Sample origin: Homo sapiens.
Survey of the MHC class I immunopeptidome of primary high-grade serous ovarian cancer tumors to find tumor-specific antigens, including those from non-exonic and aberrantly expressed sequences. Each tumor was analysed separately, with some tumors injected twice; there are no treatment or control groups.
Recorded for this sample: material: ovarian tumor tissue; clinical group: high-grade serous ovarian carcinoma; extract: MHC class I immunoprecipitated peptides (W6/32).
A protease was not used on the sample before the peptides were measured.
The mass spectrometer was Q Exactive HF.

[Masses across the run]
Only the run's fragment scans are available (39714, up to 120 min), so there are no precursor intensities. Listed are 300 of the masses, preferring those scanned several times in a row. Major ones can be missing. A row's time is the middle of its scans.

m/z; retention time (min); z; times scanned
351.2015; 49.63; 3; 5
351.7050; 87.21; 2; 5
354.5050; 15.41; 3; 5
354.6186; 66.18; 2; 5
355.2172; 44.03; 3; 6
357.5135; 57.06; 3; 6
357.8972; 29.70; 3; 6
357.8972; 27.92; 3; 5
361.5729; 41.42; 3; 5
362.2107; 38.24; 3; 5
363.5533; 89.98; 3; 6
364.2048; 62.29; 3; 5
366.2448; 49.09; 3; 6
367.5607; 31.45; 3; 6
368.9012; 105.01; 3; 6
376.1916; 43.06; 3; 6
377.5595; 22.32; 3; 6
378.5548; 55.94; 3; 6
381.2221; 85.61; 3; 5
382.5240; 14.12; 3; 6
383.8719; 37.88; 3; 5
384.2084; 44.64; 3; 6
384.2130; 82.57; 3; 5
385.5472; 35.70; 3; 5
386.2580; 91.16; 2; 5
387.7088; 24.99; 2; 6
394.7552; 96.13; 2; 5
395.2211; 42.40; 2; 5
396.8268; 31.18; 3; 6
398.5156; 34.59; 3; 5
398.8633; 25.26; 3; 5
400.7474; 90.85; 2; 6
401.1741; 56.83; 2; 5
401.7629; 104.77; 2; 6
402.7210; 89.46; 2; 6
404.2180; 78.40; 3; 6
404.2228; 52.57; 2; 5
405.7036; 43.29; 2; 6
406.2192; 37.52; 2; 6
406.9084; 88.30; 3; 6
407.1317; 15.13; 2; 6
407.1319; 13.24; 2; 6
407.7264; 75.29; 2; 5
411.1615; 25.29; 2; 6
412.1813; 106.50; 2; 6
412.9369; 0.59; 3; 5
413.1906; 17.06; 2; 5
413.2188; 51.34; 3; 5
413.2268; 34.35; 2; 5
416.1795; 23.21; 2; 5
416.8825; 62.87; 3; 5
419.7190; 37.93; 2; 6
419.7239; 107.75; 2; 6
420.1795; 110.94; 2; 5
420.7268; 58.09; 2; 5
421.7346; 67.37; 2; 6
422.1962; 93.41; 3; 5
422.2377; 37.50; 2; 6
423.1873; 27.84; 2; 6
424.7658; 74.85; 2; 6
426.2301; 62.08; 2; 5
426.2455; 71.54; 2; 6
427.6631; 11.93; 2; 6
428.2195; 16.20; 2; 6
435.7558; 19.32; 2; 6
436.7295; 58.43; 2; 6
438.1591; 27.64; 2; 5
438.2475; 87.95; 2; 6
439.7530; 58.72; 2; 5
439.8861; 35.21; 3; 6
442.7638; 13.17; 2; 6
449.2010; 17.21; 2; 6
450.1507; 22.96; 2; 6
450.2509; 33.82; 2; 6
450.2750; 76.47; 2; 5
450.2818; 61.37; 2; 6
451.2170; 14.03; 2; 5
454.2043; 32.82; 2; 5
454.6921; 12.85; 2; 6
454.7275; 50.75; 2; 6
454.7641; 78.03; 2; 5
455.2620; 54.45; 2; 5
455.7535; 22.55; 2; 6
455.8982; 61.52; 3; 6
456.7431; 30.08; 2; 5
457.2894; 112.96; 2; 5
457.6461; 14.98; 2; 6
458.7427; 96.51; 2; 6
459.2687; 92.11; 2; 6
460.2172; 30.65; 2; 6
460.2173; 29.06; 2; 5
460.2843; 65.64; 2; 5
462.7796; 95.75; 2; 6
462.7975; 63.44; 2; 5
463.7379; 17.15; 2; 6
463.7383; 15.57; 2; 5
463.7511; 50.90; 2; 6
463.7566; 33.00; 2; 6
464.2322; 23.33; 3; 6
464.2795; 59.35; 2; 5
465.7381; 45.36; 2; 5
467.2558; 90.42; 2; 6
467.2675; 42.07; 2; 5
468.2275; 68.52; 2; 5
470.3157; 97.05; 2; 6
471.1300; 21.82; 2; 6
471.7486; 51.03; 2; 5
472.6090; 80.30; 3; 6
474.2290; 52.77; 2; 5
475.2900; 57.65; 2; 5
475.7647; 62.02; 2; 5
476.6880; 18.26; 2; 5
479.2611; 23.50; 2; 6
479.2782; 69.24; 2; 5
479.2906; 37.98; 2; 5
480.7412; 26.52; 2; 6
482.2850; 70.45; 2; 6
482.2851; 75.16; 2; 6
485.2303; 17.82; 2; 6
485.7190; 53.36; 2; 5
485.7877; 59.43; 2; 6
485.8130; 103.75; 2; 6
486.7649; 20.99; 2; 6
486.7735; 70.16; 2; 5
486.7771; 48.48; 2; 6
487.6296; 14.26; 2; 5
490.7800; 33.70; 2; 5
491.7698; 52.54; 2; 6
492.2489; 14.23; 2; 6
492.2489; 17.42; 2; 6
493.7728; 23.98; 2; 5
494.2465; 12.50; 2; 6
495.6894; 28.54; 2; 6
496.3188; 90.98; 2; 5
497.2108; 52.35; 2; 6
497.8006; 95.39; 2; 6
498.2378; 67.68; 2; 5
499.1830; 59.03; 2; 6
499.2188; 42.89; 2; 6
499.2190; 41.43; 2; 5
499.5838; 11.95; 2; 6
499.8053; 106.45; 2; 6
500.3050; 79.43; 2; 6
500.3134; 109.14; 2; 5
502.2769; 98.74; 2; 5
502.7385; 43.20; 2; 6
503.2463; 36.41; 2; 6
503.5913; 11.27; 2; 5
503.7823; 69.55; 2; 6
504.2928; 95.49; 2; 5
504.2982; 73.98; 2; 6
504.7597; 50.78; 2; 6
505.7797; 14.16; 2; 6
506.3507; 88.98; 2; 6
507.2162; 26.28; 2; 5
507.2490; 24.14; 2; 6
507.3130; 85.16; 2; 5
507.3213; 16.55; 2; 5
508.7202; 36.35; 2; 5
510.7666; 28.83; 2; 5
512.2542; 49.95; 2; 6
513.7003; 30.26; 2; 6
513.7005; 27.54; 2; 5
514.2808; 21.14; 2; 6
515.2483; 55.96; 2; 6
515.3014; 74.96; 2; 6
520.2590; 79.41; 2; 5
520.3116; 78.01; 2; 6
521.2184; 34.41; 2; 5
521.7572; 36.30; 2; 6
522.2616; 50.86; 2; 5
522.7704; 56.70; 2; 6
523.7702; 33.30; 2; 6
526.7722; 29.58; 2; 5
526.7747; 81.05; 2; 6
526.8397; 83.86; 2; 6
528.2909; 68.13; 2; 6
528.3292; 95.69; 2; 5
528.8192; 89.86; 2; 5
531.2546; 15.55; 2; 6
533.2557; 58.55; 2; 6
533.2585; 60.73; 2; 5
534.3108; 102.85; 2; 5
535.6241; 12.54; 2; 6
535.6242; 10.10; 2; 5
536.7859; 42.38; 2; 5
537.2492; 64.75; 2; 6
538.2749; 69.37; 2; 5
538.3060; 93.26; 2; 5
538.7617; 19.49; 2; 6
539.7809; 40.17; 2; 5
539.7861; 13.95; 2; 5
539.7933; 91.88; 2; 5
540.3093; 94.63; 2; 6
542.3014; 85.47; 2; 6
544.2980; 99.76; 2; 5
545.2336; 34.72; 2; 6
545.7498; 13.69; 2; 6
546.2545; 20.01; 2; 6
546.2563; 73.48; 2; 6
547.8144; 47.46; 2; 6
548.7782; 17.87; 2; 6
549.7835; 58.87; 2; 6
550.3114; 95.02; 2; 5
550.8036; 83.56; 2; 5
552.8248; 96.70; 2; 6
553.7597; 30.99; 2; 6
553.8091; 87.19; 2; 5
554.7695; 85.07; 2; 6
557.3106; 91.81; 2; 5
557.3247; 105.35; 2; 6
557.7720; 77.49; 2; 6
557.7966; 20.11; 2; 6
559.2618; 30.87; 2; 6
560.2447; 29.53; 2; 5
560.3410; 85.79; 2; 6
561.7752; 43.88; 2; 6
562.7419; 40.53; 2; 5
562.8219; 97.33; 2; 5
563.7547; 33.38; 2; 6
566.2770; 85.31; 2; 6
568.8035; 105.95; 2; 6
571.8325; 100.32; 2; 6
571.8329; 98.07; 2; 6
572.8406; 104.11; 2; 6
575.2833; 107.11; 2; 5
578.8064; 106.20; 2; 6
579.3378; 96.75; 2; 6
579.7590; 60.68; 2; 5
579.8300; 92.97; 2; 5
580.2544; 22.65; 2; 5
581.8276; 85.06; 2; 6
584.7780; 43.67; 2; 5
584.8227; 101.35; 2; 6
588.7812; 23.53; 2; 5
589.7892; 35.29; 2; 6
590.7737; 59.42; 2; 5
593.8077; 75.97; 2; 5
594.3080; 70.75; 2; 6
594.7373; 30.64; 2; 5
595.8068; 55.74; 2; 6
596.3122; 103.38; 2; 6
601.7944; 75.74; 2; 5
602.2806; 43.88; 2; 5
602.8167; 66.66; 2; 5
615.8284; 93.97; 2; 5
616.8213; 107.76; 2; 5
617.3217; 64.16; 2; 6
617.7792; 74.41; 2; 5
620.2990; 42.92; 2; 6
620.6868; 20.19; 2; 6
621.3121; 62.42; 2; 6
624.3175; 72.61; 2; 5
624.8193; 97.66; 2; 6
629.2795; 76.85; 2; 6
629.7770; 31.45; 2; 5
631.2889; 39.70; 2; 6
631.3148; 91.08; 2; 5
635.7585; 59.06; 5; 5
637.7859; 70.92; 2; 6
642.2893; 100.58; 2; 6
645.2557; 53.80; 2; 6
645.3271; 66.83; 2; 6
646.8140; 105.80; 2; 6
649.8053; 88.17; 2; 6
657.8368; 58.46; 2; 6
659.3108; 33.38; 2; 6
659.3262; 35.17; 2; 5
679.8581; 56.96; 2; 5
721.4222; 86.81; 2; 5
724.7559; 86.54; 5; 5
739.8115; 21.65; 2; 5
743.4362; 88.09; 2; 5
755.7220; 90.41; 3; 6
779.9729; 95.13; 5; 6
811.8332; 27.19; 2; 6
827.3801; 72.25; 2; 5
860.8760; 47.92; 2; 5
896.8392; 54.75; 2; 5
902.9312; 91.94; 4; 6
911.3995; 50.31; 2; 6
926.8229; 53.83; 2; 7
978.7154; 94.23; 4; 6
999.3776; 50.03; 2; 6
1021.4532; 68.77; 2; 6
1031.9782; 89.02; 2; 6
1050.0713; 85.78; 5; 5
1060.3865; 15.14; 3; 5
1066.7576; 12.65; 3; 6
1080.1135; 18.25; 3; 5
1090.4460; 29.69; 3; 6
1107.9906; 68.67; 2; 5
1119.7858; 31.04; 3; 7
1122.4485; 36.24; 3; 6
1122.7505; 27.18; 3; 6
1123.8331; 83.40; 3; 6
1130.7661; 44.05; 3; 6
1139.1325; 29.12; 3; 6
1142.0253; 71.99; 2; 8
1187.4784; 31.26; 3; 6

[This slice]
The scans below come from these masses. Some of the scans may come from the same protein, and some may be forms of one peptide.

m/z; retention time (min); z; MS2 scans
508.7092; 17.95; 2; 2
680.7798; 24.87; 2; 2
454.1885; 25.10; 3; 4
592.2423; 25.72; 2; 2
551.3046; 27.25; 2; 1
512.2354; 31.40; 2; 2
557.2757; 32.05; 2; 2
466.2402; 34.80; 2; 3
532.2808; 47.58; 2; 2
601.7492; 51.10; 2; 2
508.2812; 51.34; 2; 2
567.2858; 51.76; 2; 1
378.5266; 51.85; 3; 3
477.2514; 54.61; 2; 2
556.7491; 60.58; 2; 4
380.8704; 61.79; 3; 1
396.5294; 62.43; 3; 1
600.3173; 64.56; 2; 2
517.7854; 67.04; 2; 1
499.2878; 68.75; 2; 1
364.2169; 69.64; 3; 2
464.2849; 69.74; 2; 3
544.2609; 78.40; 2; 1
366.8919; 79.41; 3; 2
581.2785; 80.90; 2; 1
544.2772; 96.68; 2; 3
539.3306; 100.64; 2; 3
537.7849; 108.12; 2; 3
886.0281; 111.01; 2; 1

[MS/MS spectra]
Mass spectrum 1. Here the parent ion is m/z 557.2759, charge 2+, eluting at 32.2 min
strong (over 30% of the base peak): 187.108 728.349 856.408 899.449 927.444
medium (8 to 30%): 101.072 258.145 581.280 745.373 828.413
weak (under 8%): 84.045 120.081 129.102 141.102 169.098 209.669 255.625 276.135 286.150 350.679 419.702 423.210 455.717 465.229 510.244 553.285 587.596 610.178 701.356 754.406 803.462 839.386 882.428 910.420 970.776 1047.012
First choice: REHSAFQAPA
Probability correct: 99%
Explained peaks: y2 at 187.108 | b7 at 856.408 | b8 at 927.444 | a8 at 899.449 | b6 at 728.349 | a7 at 828.413 | b5 at 581.280 | y3 at 258.145 | Q immonium at 101.072 | F immonium at 120.081 | y2-H2O at 169.098 | b7-H2O²⁺ at 419.702 | E-H2O immonium at 84.045 | b8-NH3 at 910.420 | b3 at 423.210 | b4 at 510.244 | b7-NH3 at 839.386 | FQ internal at 276.135 | b8-NH3²⁺ at 455.717 | a5 at 553.285 | b2 at 286.150

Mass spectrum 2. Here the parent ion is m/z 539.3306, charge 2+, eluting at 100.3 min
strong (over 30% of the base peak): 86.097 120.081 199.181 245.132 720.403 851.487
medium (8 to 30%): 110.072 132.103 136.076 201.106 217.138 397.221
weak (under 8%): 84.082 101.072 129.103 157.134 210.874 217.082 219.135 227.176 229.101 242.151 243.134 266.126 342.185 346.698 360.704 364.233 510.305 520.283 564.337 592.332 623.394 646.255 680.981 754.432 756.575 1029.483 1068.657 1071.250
First choice: LIPMIIHQL
Probability correct: 99%
Explained peaks: L/I immonium at 86.097 | y7 at 851.487 | a2 at 199.181 | MI internal at 245.132 | MI-CO internal at 217.138 | y3 at 397.221 | PM-CO internal at 201.106 | y1 at 132.103 | H immonium at 110.072 | b2 at 227.176 | y4 at 510.305 | y6 at 754.432 | y5 at 623.394 | Q immonium at 101.072 | PM internal at 229.101 | HQ internal at 266.126 | IPM internal at 342.185 | PMIIH internal at 592.332 | y2-NH3 at 243.134 | y2-H2O at 242.151

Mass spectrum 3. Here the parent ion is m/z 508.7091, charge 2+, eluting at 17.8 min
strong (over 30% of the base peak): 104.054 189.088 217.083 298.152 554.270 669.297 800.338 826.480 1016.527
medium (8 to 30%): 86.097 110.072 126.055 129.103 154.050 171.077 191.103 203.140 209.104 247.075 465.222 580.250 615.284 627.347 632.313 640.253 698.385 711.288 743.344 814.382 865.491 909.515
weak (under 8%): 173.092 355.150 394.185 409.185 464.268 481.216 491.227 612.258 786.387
First choice: SEMDGAQHAA
Probability correct: 90%
Explained peaks: a2 at 189.088 | b2 at 217.083 | y8 at 800.338 | y7 at 669.297 | y3 at 298.152 | y6 at 554.270 | M immonium at 104.054 | H immonium at 110.072 | HA internal at 209.104 | MD internal at 247.075 | GAQH internal at 394.185 | y4-NH3 at 409.185

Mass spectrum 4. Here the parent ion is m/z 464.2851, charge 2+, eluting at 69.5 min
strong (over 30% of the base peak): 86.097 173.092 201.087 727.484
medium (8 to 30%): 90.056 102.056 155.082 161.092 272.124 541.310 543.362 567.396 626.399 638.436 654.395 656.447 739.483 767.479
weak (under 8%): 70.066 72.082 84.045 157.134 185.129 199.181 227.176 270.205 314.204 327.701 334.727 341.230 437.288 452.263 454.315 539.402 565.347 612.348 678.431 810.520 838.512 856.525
First choice: AEAIRILAA
Probability correct: 99%
Explained peaks: y7 at 727.484 | a2 at 173.092 | b2 at 201.087 | L/I immonium at 86.097 | a7 at 739.483 | y2 at 161.092 | b7 at 767.479 | y6 at 656.447 | b5 at 541.310 | E immonium at 102.056 | b6 at 654.395 | y1 at 90.056 | y5 at 543.362 | b3 at 272.124 | a6 at 626.399 | b8 at 838.512 | AI internal at 185.129 | AI-CO internal at 157.134 | AIRI internal at 454.315 | AIR internal at 341.230 | IL internal at 227.176 | E-H2O immonium at 84.045 | IL-CO internal at 199.181 | y8 at 856.525 | a8 at 810.520 | b6²⁺ at 327.701

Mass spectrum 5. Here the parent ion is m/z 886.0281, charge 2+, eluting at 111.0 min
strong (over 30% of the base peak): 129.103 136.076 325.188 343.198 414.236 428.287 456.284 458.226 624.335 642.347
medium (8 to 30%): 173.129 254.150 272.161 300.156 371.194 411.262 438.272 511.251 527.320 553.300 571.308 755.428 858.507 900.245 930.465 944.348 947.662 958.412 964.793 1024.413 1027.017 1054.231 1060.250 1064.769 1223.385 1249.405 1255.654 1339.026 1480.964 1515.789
First choice: no confident match

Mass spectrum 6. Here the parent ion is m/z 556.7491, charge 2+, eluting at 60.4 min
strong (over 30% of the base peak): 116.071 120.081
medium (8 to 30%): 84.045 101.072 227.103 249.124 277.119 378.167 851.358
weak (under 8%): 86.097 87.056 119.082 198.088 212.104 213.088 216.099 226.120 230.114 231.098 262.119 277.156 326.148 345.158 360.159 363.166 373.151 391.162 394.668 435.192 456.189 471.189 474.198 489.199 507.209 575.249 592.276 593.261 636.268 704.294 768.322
First choice: FETEFNTQP
Probability correct: 99%
Explained peaks: y1 at 116.071 | F immonium at 120.081 | a2 at 249.124 | b2 at 277.119 | Q immonium at 101.072 | b3 at 378.167 | y2-NH3 at 227.103 | E-H2O immonium at 84.045 | b7-H2O at 851.358 | TQ internal at 230.114 | b4-H2O at 489.199 | b4 at 507.209 | ET internal at 231.098 | FN internal at 262.119 | b3-H2O at 360.159 | y2-H2O at 226.120 | FNT-H2O internal at 345.158 | b5-H2O at 636.268 | FNT internal at 363.166 | NT-H2O internal at 198.088 | NT internal at 216.099 | b6 at 768.322 | ET-H2O internal at 213.088 | N immonium at 87.056 | TQ-H2O internal at 212.104 | EFN internal at 391.162 | EFN-H2O internal at 373.151

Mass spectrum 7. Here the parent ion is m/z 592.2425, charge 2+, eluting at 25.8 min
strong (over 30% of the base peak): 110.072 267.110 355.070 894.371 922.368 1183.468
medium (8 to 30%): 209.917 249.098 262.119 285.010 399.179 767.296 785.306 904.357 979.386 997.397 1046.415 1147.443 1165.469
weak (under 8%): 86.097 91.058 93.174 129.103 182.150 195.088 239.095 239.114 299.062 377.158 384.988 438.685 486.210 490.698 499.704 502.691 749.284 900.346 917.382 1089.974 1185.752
First choice: HEQSESSHGW
Probability correct: 99%
Explained peaks: H immonium at 110.072 | b2 at 267.110 | b8 at 922.368 | a8 at 894.371 | b9 at 979.386 | b7 at 785.306 | y3 at 399.179 | b7-H2O at 767.296 | b8-H2O at 904.357 | y2 at 262.119 | b2-H2O at 249.098 | y9 at 1046.415 | y8 at 917.382 | a2 at 239.114 | y8-NH3 at 900.346 | b3-H2O at 377.158 | y4 at 486.210 | HG internal at 195.088

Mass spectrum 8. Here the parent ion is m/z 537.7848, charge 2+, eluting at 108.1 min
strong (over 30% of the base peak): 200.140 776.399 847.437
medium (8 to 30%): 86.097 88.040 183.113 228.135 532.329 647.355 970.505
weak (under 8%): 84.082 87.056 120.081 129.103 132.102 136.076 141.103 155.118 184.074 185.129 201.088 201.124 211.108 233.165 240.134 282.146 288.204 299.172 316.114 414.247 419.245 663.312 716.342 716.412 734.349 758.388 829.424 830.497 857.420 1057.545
First choice: NLAEDIMRL
Probability correct: 99%
Explained peaks: y7 at 847.437 | a2 at 200.140 | y6 at 776.399 | L/I immonium at 86.097 | b2 at 228.135 | y5 at 647.355 | y4 at 532.329 | D immonium at 88.040 | b3 at 299.172 | y3 at 419.245 | y6-H2O at 758.388 | y2 at 288.204 | b2-NH3 at 211.108 | b3-NH3 at 282.146 | y1 at 132.102 | a1 at 87.056 | AE internal at 201.088 | y7-H2O at 829.424 | AED internal at 316.114 | LA internal at 185.129

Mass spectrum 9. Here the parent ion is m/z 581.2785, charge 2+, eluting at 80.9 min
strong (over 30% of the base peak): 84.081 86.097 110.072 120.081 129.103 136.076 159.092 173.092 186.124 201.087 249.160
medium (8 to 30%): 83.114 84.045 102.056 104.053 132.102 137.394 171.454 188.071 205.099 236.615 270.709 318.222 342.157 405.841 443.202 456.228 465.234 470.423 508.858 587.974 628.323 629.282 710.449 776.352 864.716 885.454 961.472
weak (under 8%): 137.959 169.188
First choice: AEGKFWTHW
Probability correct: 99%
Explained peaks: W immonium at 159.092 | H immonium at 110.072 | a2 at 173.092 | F immonium at 120.081 | K-NH3 immonium at 84.081 | b2 at 201.087 | y5 at 776.352 | y2 at 342.157 | y7 at 961.472 | y3 at 443.202 | E-H2O immonium at 84.045 | y4 at 629.282 | E immonium at 102.056 | y1 at 205.099

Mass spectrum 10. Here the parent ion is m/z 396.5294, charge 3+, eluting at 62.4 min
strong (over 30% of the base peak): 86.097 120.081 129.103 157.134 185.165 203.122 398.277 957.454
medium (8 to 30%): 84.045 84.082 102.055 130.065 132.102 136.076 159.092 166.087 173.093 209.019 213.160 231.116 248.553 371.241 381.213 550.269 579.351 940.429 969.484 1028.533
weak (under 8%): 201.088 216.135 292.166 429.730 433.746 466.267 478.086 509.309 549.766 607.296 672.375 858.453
First choice: AEEWYKSKF
Probability correct: 99%
Explained peaks: F immonium at 120.081 | y7-H2O at 969.484 | a2 at 173.093 | K-NH3 immonium at 84.082 | E immonium at 102.055 | W immonium at 159.092 | y1 at 166.087 | Y immonium at 136.076 | E-H2O immonium at 84.045 | y3 at 381.213 | y8-H2O²⁺ at 549.766 | y6 at 858.453 | y5 at 672.375 | y6²⁺ at 429.730 | y4 at 509.309 | b2 at 201.088

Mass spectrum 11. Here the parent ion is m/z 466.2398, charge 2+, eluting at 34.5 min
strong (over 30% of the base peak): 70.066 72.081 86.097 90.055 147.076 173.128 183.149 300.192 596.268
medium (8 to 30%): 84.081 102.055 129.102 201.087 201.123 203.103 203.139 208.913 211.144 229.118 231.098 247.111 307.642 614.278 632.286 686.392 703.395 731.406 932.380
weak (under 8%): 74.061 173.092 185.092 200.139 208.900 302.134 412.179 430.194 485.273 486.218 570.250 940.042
First choice: TEAQTTPLA
Probability correct: 99%
Explained peaks: P immonium at 70.066 | L/I immonium at 86.097 | y3 at 300.192 | y1 at 90.055 | PL-CO internal at 183.149 | PL internal at 211.144 | b6-H2O at 614.278 | b2 at 231.098 | a2 at 203.103 | y2 at 203.139 | b6 at 632.286 | E immonium at 102.055 | EA internal at 201.087 | a1 at 74.061 | b3 at 302.134 | b4 at 430.194 | EA-CO internal at 173.092 | b4-H2O at 412.179

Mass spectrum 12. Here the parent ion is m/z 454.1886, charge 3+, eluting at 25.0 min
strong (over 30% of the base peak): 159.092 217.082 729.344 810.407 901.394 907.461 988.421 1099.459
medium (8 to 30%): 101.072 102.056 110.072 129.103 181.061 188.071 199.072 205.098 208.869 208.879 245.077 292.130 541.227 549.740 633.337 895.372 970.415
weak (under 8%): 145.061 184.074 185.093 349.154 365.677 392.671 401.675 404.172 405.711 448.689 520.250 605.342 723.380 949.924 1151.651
First choice: DEQSGDGSRHSW
Probability correct: 99%
Explained peaks: y10-NH3 at 1099.459 | y9 at 988.421 | a2 at 217.082 | y6 at 729.344 | y8 at 901.394 | W immonium at 159.092 | b2 at 245.077 | y1 at 205.098 | y2 at 292.130 | E immonium at 102.056 | y10-H2O²⁺ at 549.740 | Q immonium at 101.072 | y9-H2O at 970.415 | H immonium at 110.072 | SG internal at 145.061

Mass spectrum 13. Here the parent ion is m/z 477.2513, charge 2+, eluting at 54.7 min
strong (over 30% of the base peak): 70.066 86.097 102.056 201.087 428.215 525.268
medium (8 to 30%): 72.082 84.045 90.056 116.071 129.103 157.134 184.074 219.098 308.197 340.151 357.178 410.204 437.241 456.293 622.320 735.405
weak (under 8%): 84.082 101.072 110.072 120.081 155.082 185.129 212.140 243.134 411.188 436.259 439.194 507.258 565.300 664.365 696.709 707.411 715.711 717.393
First choice: QEVAPPLEA
Probability correct: 99%
Explained peaks: b5 at 525.268 | P immonium at 70.066 | y2-H2O at 201.087 | E immonium at 102.056 | b4 at 428.215 | L/I immonium at 86.097 | b6 at 622.320 | PPL internal at 308.197 | b7 at 735.405 | b4-H2O at 410.204 | y1 at 90.056 | PPLE internal at 437.241 | E-H2O immonium at 84.045 | V immonium at 72.082 | y2 at 219.098 | b3 at 357.178 | b3-NH3 at 340.151 | a1 at 101.072 | a7 at 707.411 | b5-H2O at 507.258 | b7-H2O at 717.393 | LE internal at 243.134 | b4-NH3 at 411.188

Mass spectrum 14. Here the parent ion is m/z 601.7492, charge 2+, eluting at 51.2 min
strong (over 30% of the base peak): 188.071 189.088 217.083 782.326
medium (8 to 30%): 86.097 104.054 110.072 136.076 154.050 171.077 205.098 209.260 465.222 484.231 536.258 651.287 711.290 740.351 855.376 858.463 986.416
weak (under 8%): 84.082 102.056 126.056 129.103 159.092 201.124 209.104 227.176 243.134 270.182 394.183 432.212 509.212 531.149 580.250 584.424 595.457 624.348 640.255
Relative to scan 3, this peptide measures about 186.08 Da heavier. Recurring here: scan 3's b2. Moved by the same mass: that scan's y3 to 484.231 (y4 here), y6 to 740.351 (y7 here), y7 to 855.376 (y8 here), y8 to 986.416 (y9 here).
First choice: SEMDGAQHAAW
Probability correct: 99%
Explained peaks: b2 at 217.083 | a2 at 189.088 | M immonium at 104.054 | y8 at 855.376 | y1 at 205.098 | y4 at 484.231 | y9 at 986.416 | y7 at 740.351 | H immonium at 110.072 | W immonium at 159.092 | HA internal at 209.104 | E immonium at 102.056 | GAQH internal at 394.183

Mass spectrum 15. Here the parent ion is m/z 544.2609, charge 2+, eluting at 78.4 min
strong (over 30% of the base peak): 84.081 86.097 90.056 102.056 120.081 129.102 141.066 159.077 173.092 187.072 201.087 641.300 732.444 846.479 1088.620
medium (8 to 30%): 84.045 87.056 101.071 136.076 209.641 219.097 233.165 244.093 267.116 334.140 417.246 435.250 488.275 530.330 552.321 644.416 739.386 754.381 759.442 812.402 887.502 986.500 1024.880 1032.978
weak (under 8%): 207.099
First choice: GEFLKYMEA
Probability correct: 99%
Explained peaks: F immonium at 120.081 | y2-H2O at 201.087 | L/I immonium at 86.097 | b2 at 187.072 | a2 at 159.077 | y5 at 641.300 | y1 at 90.056 | E immonium at 102.056 | K-NH3 immonium at 84.081 | Y immonium at 136.076 | b3 at 334.140 | E-H2O immonium at 84.045 | FLKY internal at 552.321 | y6 at 754.381 | y2 at 219.097

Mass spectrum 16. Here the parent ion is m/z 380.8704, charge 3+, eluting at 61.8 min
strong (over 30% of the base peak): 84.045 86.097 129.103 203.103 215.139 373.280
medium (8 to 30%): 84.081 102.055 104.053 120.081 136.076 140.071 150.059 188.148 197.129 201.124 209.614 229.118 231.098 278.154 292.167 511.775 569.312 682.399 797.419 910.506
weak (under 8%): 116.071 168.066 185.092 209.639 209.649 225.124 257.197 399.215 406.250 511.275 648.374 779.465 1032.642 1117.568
First choice: TELDLYKKM
Probability correct: 99%
Explained peaks: L/I immonium at 86.097 | E-H2O immonium at 84.045 | a2 at 203.103 | y7 at 910.506 | y5 at 682.399 | M immonium at 104.053 | b2 at 231.098 | Y immonium at 136.076 | y1 at 150.059 | y4 at 569.312 | E immonium at 102.055 | K-NH3 immonium at 84.081 | LD-CO internal at 201.124 | y2 at 278.154 | y6 at 797.419 | LD internal at 229.118 | YK internal at 292.167 | y3 at 406.250 | y6²⁺ at 399.215 | y8-H2O²⁺ at 511.275 | KK internal at 257.197

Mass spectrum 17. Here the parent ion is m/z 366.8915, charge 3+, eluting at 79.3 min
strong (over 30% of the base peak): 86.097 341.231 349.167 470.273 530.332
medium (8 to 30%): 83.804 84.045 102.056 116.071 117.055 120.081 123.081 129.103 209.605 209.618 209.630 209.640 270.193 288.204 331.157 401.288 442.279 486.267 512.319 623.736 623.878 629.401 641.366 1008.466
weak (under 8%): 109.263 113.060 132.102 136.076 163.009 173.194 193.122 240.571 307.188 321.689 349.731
First choice: RLAEVELRL
Probability correct: 99%
Explained peaks: L/I immonium at 86.097 | b4 at 470.273 | y4 at 530.332 | b3 at 341.231 | a4 at 442.279 | y3 at 401.288 | y4-H2O at 512.319 | E immonium at 102.056 | y2 at 288.204 | b2 at 270.193 | y5 at 629.401 | E-H2O immonium at 84.045 | y1 at 132.102

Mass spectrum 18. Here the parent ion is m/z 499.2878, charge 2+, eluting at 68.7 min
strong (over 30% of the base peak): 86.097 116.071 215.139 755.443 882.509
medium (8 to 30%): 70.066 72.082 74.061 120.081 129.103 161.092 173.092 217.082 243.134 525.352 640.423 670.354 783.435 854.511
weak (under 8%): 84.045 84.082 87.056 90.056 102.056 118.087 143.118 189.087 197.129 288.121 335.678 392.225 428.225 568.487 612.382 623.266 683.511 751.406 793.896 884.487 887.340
First choice: LEDGVRLVP
Probability correct: 99%
Explained peaks: L/I immonium at 86.097 | y1 at 116.071 | y7 at 755.443 | y2 at 215.139 | b8 at 882.509 | a8 at 854.511 | V immonium at 72.082 | b2 at 243.134 | y6 at 640.423 | b7 at 783.435 | P immonium at 70.066 | b6 at 670.354 | E immonium at 102.056 | y8 at 884.487 | DGVR internal at 428.225 | b7²⁺ at 392.225 | b6²⁺ at 335.678 | E-H2O immonium at 84.045 | y2-H2O at 197.129

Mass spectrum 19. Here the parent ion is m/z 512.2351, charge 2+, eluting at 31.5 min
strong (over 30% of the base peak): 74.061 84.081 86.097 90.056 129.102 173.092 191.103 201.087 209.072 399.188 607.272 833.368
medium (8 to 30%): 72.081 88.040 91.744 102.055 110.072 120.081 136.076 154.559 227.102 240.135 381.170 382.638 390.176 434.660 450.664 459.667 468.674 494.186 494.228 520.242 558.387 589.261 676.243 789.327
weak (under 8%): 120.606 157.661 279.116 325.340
First choice: KEFDSPETA
Probability correct: 99%
Explained peaks: T immonium at 74.061 | y2 at 191.103 | b7 at 833.368 | y2-H2O at 173.092 | b5 at 607.272 | K-NH3 immonium at 84.081 | y1 at 90.056 | y4-H2O at 399.188 | E immonium at 102.055 | b5-H2O at 589.261 | b4 at 520.242 | b2-H2O at 240.135 | F immonium at 120.081 | D immonium at 88.040

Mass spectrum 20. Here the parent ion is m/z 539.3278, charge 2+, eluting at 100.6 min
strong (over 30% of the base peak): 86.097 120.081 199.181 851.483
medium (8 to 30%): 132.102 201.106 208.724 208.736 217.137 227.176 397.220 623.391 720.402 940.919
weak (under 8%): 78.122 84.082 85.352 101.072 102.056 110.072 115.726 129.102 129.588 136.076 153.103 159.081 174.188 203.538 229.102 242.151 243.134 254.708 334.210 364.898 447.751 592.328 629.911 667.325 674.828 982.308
The same precursor as scan 2 and at about the same time. The peaks in common include scan 2's b2, y1, y3, y5 and y7.
First choice: LIPMIIHQL
Probability correct: 95%
Explained peaks: L/I immonium at 86.097 | y7 at 851.483 | a2 at 199.181 | y1 at 132.102 | y5 at 623.391 | PM-CO internal at 201.106 | y3 at 397.220 | b2 at 227.176 | PMIIH internal at 592.328 | Q immonium at 101.072 | y2-NH3 at 243.134 | y2-H2O at 242.151 | H immonium at 110.072 | PM internal at 229.102

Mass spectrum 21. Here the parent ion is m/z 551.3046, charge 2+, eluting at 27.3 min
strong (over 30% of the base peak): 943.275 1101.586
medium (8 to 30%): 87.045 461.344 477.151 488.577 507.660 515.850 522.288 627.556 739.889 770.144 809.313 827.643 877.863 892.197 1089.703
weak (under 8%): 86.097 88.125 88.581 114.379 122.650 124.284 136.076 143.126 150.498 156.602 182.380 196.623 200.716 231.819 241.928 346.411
First choice: no reliable match

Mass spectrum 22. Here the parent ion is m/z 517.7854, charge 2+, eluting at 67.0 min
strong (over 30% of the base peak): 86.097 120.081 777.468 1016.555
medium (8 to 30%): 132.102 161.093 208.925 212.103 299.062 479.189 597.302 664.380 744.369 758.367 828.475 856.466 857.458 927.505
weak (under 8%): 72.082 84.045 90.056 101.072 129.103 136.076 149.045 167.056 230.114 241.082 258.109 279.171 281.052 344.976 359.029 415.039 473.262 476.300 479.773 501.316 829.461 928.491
First choice: QELSRFIAA
Probability correct: 99%
Explained peaks: L/I immonium at 86.097 | F immonium at 120.081 | y7 at 777.468 | b5-NH3 at 597.302 | b6-NH3 at 744.369 | b8-H2O at 927.505 | y6 at 664.380 | y2 at 161.093 | b7-H2O at 856.466 | b7-NH3 at 857.458 | y1 at 90.056 | b8-NH3 at 928.491 | b2-NH3 at 241.082 | a2 at 230.114 | a1 at 101.072 | b8²⁺ at 473.262 | E-H2O immonium at 84.045 | b2 at 258.109

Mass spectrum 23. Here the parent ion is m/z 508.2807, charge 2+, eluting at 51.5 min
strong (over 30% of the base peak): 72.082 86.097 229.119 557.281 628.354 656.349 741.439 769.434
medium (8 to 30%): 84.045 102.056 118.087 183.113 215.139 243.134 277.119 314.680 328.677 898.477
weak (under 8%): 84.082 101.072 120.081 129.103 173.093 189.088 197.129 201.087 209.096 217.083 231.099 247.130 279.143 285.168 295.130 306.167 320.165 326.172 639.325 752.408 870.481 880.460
First choice: QRSGQVLEV
Probability correct: 99%
Explained peaks: b6 at 656.349 | L/I immonium at 86.097 | y2-H2O at 229.119 | b7 at 769.434 | b5 at 557.281 | V immonium at 72.082 | a7 at 741.439 | a6 at 628.354 | E immonium at 102.056 | LE internal at 243.134 | y1 at 118.087 | LE-CO internal at 215.139 | b8 at 898.477 | E-H2O immonium at 84.045 | b6²⁺ at 328.677 | y2 at 247.130 | b7-NH3 at 752.408 | b6-NH3 at 639.325 | b5²⁺ at 279.143 | b6-NH3²⁺ at 320.165 | a1 at 101.072 | a8 at 870.481 | b8-H2O at 880.460 | b2 at 285.168

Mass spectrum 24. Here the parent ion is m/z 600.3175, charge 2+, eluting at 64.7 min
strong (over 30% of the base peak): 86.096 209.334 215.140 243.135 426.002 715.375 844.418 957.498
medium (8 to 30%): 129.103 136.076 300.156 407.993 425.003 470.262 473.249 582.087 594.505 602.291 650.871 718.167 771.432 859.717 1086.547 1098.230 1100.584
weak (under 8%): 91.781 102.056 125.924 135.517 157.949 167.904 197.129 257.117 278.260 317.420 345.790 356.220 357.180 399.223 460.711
First choice: IEIELENSRP
Probability correct: 99%
Explained peaks: y8 at 957.498 | L/I immonium at 86.096 | b2 at 243.135 | a2 at 215.140 | y7 at 844.418 | y6 at 715.375 | y5 at 602.291 | y9 at 1086.547 | y4 at 473.249 | b3 at 356.220 | LEN internal at 357.180 | E immonium at 102.056

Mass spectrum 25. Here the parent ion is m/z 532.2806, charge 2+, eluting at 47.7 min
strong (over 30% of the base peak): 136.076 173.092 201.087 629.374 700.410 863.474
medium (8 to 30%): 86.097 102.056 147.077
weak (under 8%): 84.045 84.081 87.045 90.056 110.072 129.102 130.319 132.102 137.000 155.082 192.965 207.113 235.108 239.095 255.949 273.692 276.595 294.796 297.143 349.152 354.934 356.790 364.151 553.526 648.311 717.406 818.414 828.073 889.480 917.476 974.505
First choice: AEYAGRLGVGA
Probability correct: 99%
Explained peaks: y9 at 863.474 | y8 at 700.410 | y7 at 629.374 | Y immonium at 136.076 | a2 at 173.092 | b2 at 201.087 | y2 at 147.077 | E immonium at 102.056 | L/I immonium at 86.097 | b8 at 818.414 | YA-CO internal at 207.113 | y1 at 90.056 | b3 at 364.151 | b10 at 974.505 | E-H2O immonium at 84.045 | YA internal at 235.108 | b9 at 917.476 | b6 at 648.311

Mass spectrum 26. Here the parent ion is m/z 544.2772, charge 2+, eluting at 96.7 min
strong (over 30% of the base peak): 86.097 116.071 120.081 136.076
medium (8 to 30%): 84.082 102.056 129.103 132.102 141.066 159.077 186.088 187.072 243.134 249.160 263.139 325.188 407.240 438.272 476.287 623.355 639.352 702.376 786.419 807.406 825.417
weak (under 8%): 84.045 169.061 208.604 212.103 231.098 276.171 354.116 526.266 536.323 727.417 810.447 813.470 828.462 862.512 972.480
First choice: GEYSFKIFP
Probability correct: 90%
Explained peaks: y1 at 116.071 | Y immonium at 136.076 | L/I immonium at 86.097 | F immonium at 120.081 | b7 at 825.417 | a2 at 159.077 | b2 at 187.072 | E immonium at 102.056 | K-NH3 immonium at 84.082 | y2 at 263.139 | SFKI internal at 476.287 | b7-H2O at 807.406 | b2-H2O at 169.061 | E-H2O immonium at 84.045 | FK internal at 276.171 | b8 at 972.480 | FKIF internal at 536.323 | YSFK internal at 526.266

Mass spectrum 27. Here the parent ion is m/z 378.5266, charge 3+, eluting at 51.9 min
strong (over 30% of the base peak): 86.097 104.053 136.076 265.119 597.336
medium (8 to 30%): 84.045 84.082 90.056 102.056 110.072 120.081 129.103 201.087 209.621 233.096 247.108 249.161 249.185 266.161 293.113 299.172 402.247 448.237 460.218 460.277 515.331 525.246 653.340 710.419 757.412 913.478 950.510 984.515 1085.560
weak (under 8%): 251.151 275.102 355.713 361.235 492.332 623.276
First choice: MEYIHKIEA
Probability correct: 99%
Explained peaks: M immonium at 104.053 | L/I immonium at 86.097 | y5 at 597.336 | Y immonium at 136.076 | EY-CO internal at 265.119 | y2-H2O at 201.087 | H immonium at 110.072 | y8-H2O at 984.515 | y4 at 460.277 | HK internal at 266.161 | y1 at 90.056 | E-H2O immonium at 84.045 | E immonium at 102.056 | y5²⁺ at 299.172 | EY internal at 293.113 | y6 at 710.419 | a2 at 233.096 | K-NH3 immonium at 84.082 | y6²⁺ at 355.713 | IHKI internal at 492.332 | EY-H2O internal at 275.102 | IH internal at 251.151

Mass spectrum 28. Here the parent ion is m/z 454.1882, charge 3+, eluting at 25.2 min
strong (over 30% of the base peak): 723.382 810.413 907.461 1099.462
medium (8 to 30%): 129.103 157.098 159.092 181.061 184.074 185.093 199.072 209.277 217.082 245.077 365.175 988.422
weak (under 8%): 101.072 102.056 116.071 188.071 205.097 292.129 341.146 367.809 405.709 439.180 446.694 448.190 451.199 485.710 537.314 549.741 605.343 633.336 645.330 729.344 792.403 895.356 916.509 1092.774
The same precursor as scan 12 and at about the same time. Shared peaks include scan 12's b2, y1, y2, y6 and y9.
First choice: DEQSGDGSRHSW
Probability correct: 99%
Explained peaks: y10-NH3 at 1099.462 | a2 at 217.082 | y9 at 988.422 | y6²⁺ at 365.175 | W immonium at 159.092 | b2 at 245.077 | Q immonium at 101.072 | y10-H2O²⁺ at 549.741 | y6 at 729.344 | y2 at 292.129 | y8²⁺ at 451.199 | y1 at 205.097 | y9-H2O²⁺ at 485.710 | E immonium at 102.056 | precursor-H2O³⁺ at 448.190

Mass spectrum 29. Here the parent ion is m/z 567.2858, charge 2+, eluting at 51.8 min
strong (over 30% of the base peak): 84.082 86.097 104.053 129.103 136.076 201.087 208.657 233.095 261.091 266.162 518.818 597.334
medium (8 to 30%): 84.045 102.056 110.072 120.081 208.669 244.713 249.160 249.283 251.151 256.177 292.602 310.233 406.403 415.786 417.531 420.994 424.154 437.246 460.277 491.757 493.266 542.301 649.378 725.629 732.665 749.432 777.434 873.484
First choice: MEYIHKIEA
Probability correct: 98%
Explained peaks: b2 at 261.091 | y5 at 597.334 | a2 at 233.095 | L/I immonium at 86.097 | y2-H2O at 201.087 | M immonium at 104.053 | HK internal at 266.162 | Y immonium at 136.076 | K-NH3 immonium at 84.082 | b3 at 424.154 | H immonium at 110.072 | IH internal at 251.151 | y7²⁺ at 437.246 | y7 at 873.484 | y4 at 460.277 | E-H2O immonium at 84.045 | E immonium at 102.056

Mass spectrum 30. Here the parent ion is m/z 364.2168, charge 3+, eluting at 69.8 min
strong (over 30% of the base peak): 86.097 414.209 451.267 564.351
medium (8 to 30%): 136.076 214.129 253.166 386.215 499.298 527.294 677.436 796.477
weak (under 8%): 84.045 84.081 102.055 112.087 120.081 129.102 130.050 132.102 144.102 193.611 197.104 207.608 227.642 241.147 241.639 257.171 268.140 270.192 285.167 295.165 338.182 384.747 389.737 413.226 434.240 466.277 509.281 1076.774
First choice: GRAEIIRYI
Probability correct: 99%
Explained peaks: L/I immonium at 86.097 | b4 at 414.209 | y4 at 564.351 | y3 at 451.267 | a4 at 386.215 | b5 at 527.294 | b7 at 796.477 | Y immonium at 136.076 | a5 at 499.298 | y5 at 677.436 | b2 at 214.129 | b3 at 285.167 | b2-NH3 at 197.104 | y1 at 132.102 | IR internal at 270.192 | y3-NH3 at 434.240 | E-H2O immonium at 84.045 | y2 at 295.165 | E immonium at 102.055 | b7-H2O²⁺ at 389.737 | a3 at 257.171 | R-NH3 immonium at 112.087 | b5-H2O at 509.281 | b4²⁺ at 207.608 | b3-NH3 at 268.140

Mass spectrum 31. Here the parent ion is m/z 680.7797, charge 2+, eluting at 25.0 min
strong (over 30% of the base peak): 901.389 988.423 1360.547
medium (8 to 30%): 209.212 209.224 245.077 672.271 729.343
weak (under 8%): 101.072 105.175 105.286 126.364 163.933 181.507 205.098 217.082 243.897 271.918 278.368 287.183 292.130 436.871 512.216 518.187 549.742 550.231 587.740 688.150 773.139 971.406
The same neutral mass as scan 12, at another charge and at about the same time. Shared peaks include scan 12's b2, y1, y2, y6, y8 and y9.
First choice: DEQSGDGSRHSW
Probability correct: 99%
Explained peaks: precursor at 1360.547 | y9 at 988.423 | y8 at 901.389 | y6 at 729.343 | b2 at 245.077 | precursor-NH3²⁺ at 672.271 | y10-H2O²⁺ at 549.742 | Q immonium at 101.072 | y2 at 292.130 | y9-NH3 at 971.406 | a2 at 217.082 | y10-NH3²⁺ at 550.231 | y1 at 205.098

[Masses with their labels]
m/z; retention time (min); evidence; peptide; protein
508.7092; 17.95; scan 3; SEMDGAQHAA; ZNFX1
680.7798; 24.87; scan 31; DEQSGDGSRHSW; FLG, a contaminant
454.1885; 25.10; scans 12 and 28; DEQSGDGSRHSW; FLG, a contaminant
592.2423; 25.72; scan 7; HEQSESSHGW; FLG, a contaminant
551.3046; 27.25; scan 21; no label; -
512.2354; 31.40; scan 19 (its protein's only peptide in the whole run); KEFDSPETA; RCBTB1 (rests on one peptide)
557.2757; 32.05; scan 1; REHSAFQAPA; TRAM1
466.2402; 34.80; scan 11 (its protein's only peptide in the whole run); TEAQTTPLA; SELPLG (rests on one peptide)
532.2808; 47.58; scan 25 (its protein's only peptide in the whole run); AEYAGRLGVGA; MPST (rests on one peptide)
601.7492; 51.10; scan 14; SEMDGAQHAAW; ZNFX1
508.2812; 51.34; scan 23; QRSGQVLEV; ATP6V1B1
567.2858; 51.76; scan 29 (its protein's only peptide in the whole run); MEYIHKIEA; ARHGEF12 (rests on one peptide)
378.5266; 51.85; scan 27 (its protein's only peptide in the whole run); MEYIHKIEA; ARHGEF12 (rests on one peptide)
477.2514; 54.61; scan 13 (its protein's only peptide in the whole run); QEVAPPLEA; RASGRP1 (rests on one peptide)
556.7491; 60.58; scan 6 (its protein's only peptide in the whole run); FETEFNTQP; ILRUN (rests on one peptide)
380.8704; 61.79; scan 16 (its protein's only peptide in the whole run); TELDLYKKM; RBM26 (rests on one peptide)
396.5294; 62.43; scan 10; AEEWYKSKF; VIM (or a close relative)
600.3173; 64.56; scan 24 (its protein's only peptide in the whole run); IEIELENSRP; BRF1 (rests on one peptide)
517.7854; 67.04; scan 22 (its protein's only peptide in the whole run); QELSRFIAA; PSMD6 (rests on one peptide)
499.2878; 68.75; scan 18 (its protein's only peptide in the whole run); LEDGVRLVP; TIAM1 (rests on one peptide)
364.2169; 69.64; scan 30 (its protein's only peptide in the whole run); GRAEIIRYI; HPGDS (rests on one peptide)
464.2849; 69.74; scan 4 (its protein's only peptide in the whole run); AEAIRILAA; STOML2 (rests on one peptide)
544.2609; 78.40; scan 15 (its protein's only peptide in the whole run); GEFLKYMEA; KPNB1 (rests on one peptide)
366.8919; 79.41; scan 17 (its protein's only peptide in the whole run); RLAEVELRL; KIFC3 (rests on one peptide)
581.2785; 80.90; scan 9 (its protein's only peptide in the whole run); AEGKFWTHW; SF3A2 (rests on one peptide)
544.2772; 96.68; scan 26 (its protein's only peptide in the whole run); GEYSFKIFP; ENG (rests on one peptide)
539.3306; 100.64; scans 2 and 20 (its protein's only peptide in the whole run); LIPMIIHQL; KPNA3 (rests on one peptide)
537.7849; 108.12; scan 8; NLAEDIMRL; VIM
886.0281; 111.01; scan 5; no label; -

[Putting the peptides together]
- Scans 3 and 14: 2 peptides of NFX1-type zinc finger-containing protein 1 (ZNFX1, Q9P2E3). These scans cover residues 1891-1901 of its 1918 residues.
- Scans 7, 12, 28 and 31: 2 peptides of Filaggrin (FLG, P20930), a common contaminant. These scans cover residues 2745-2754 and 3492-3503 of its 4061 residues.
- Scans 8 and 10: 2 peptides of Vimentin (VIM, P08670). These scans cover residues 177-185 and 287-295 of its 466 residues. 1 of the peptides could also come from a close relative.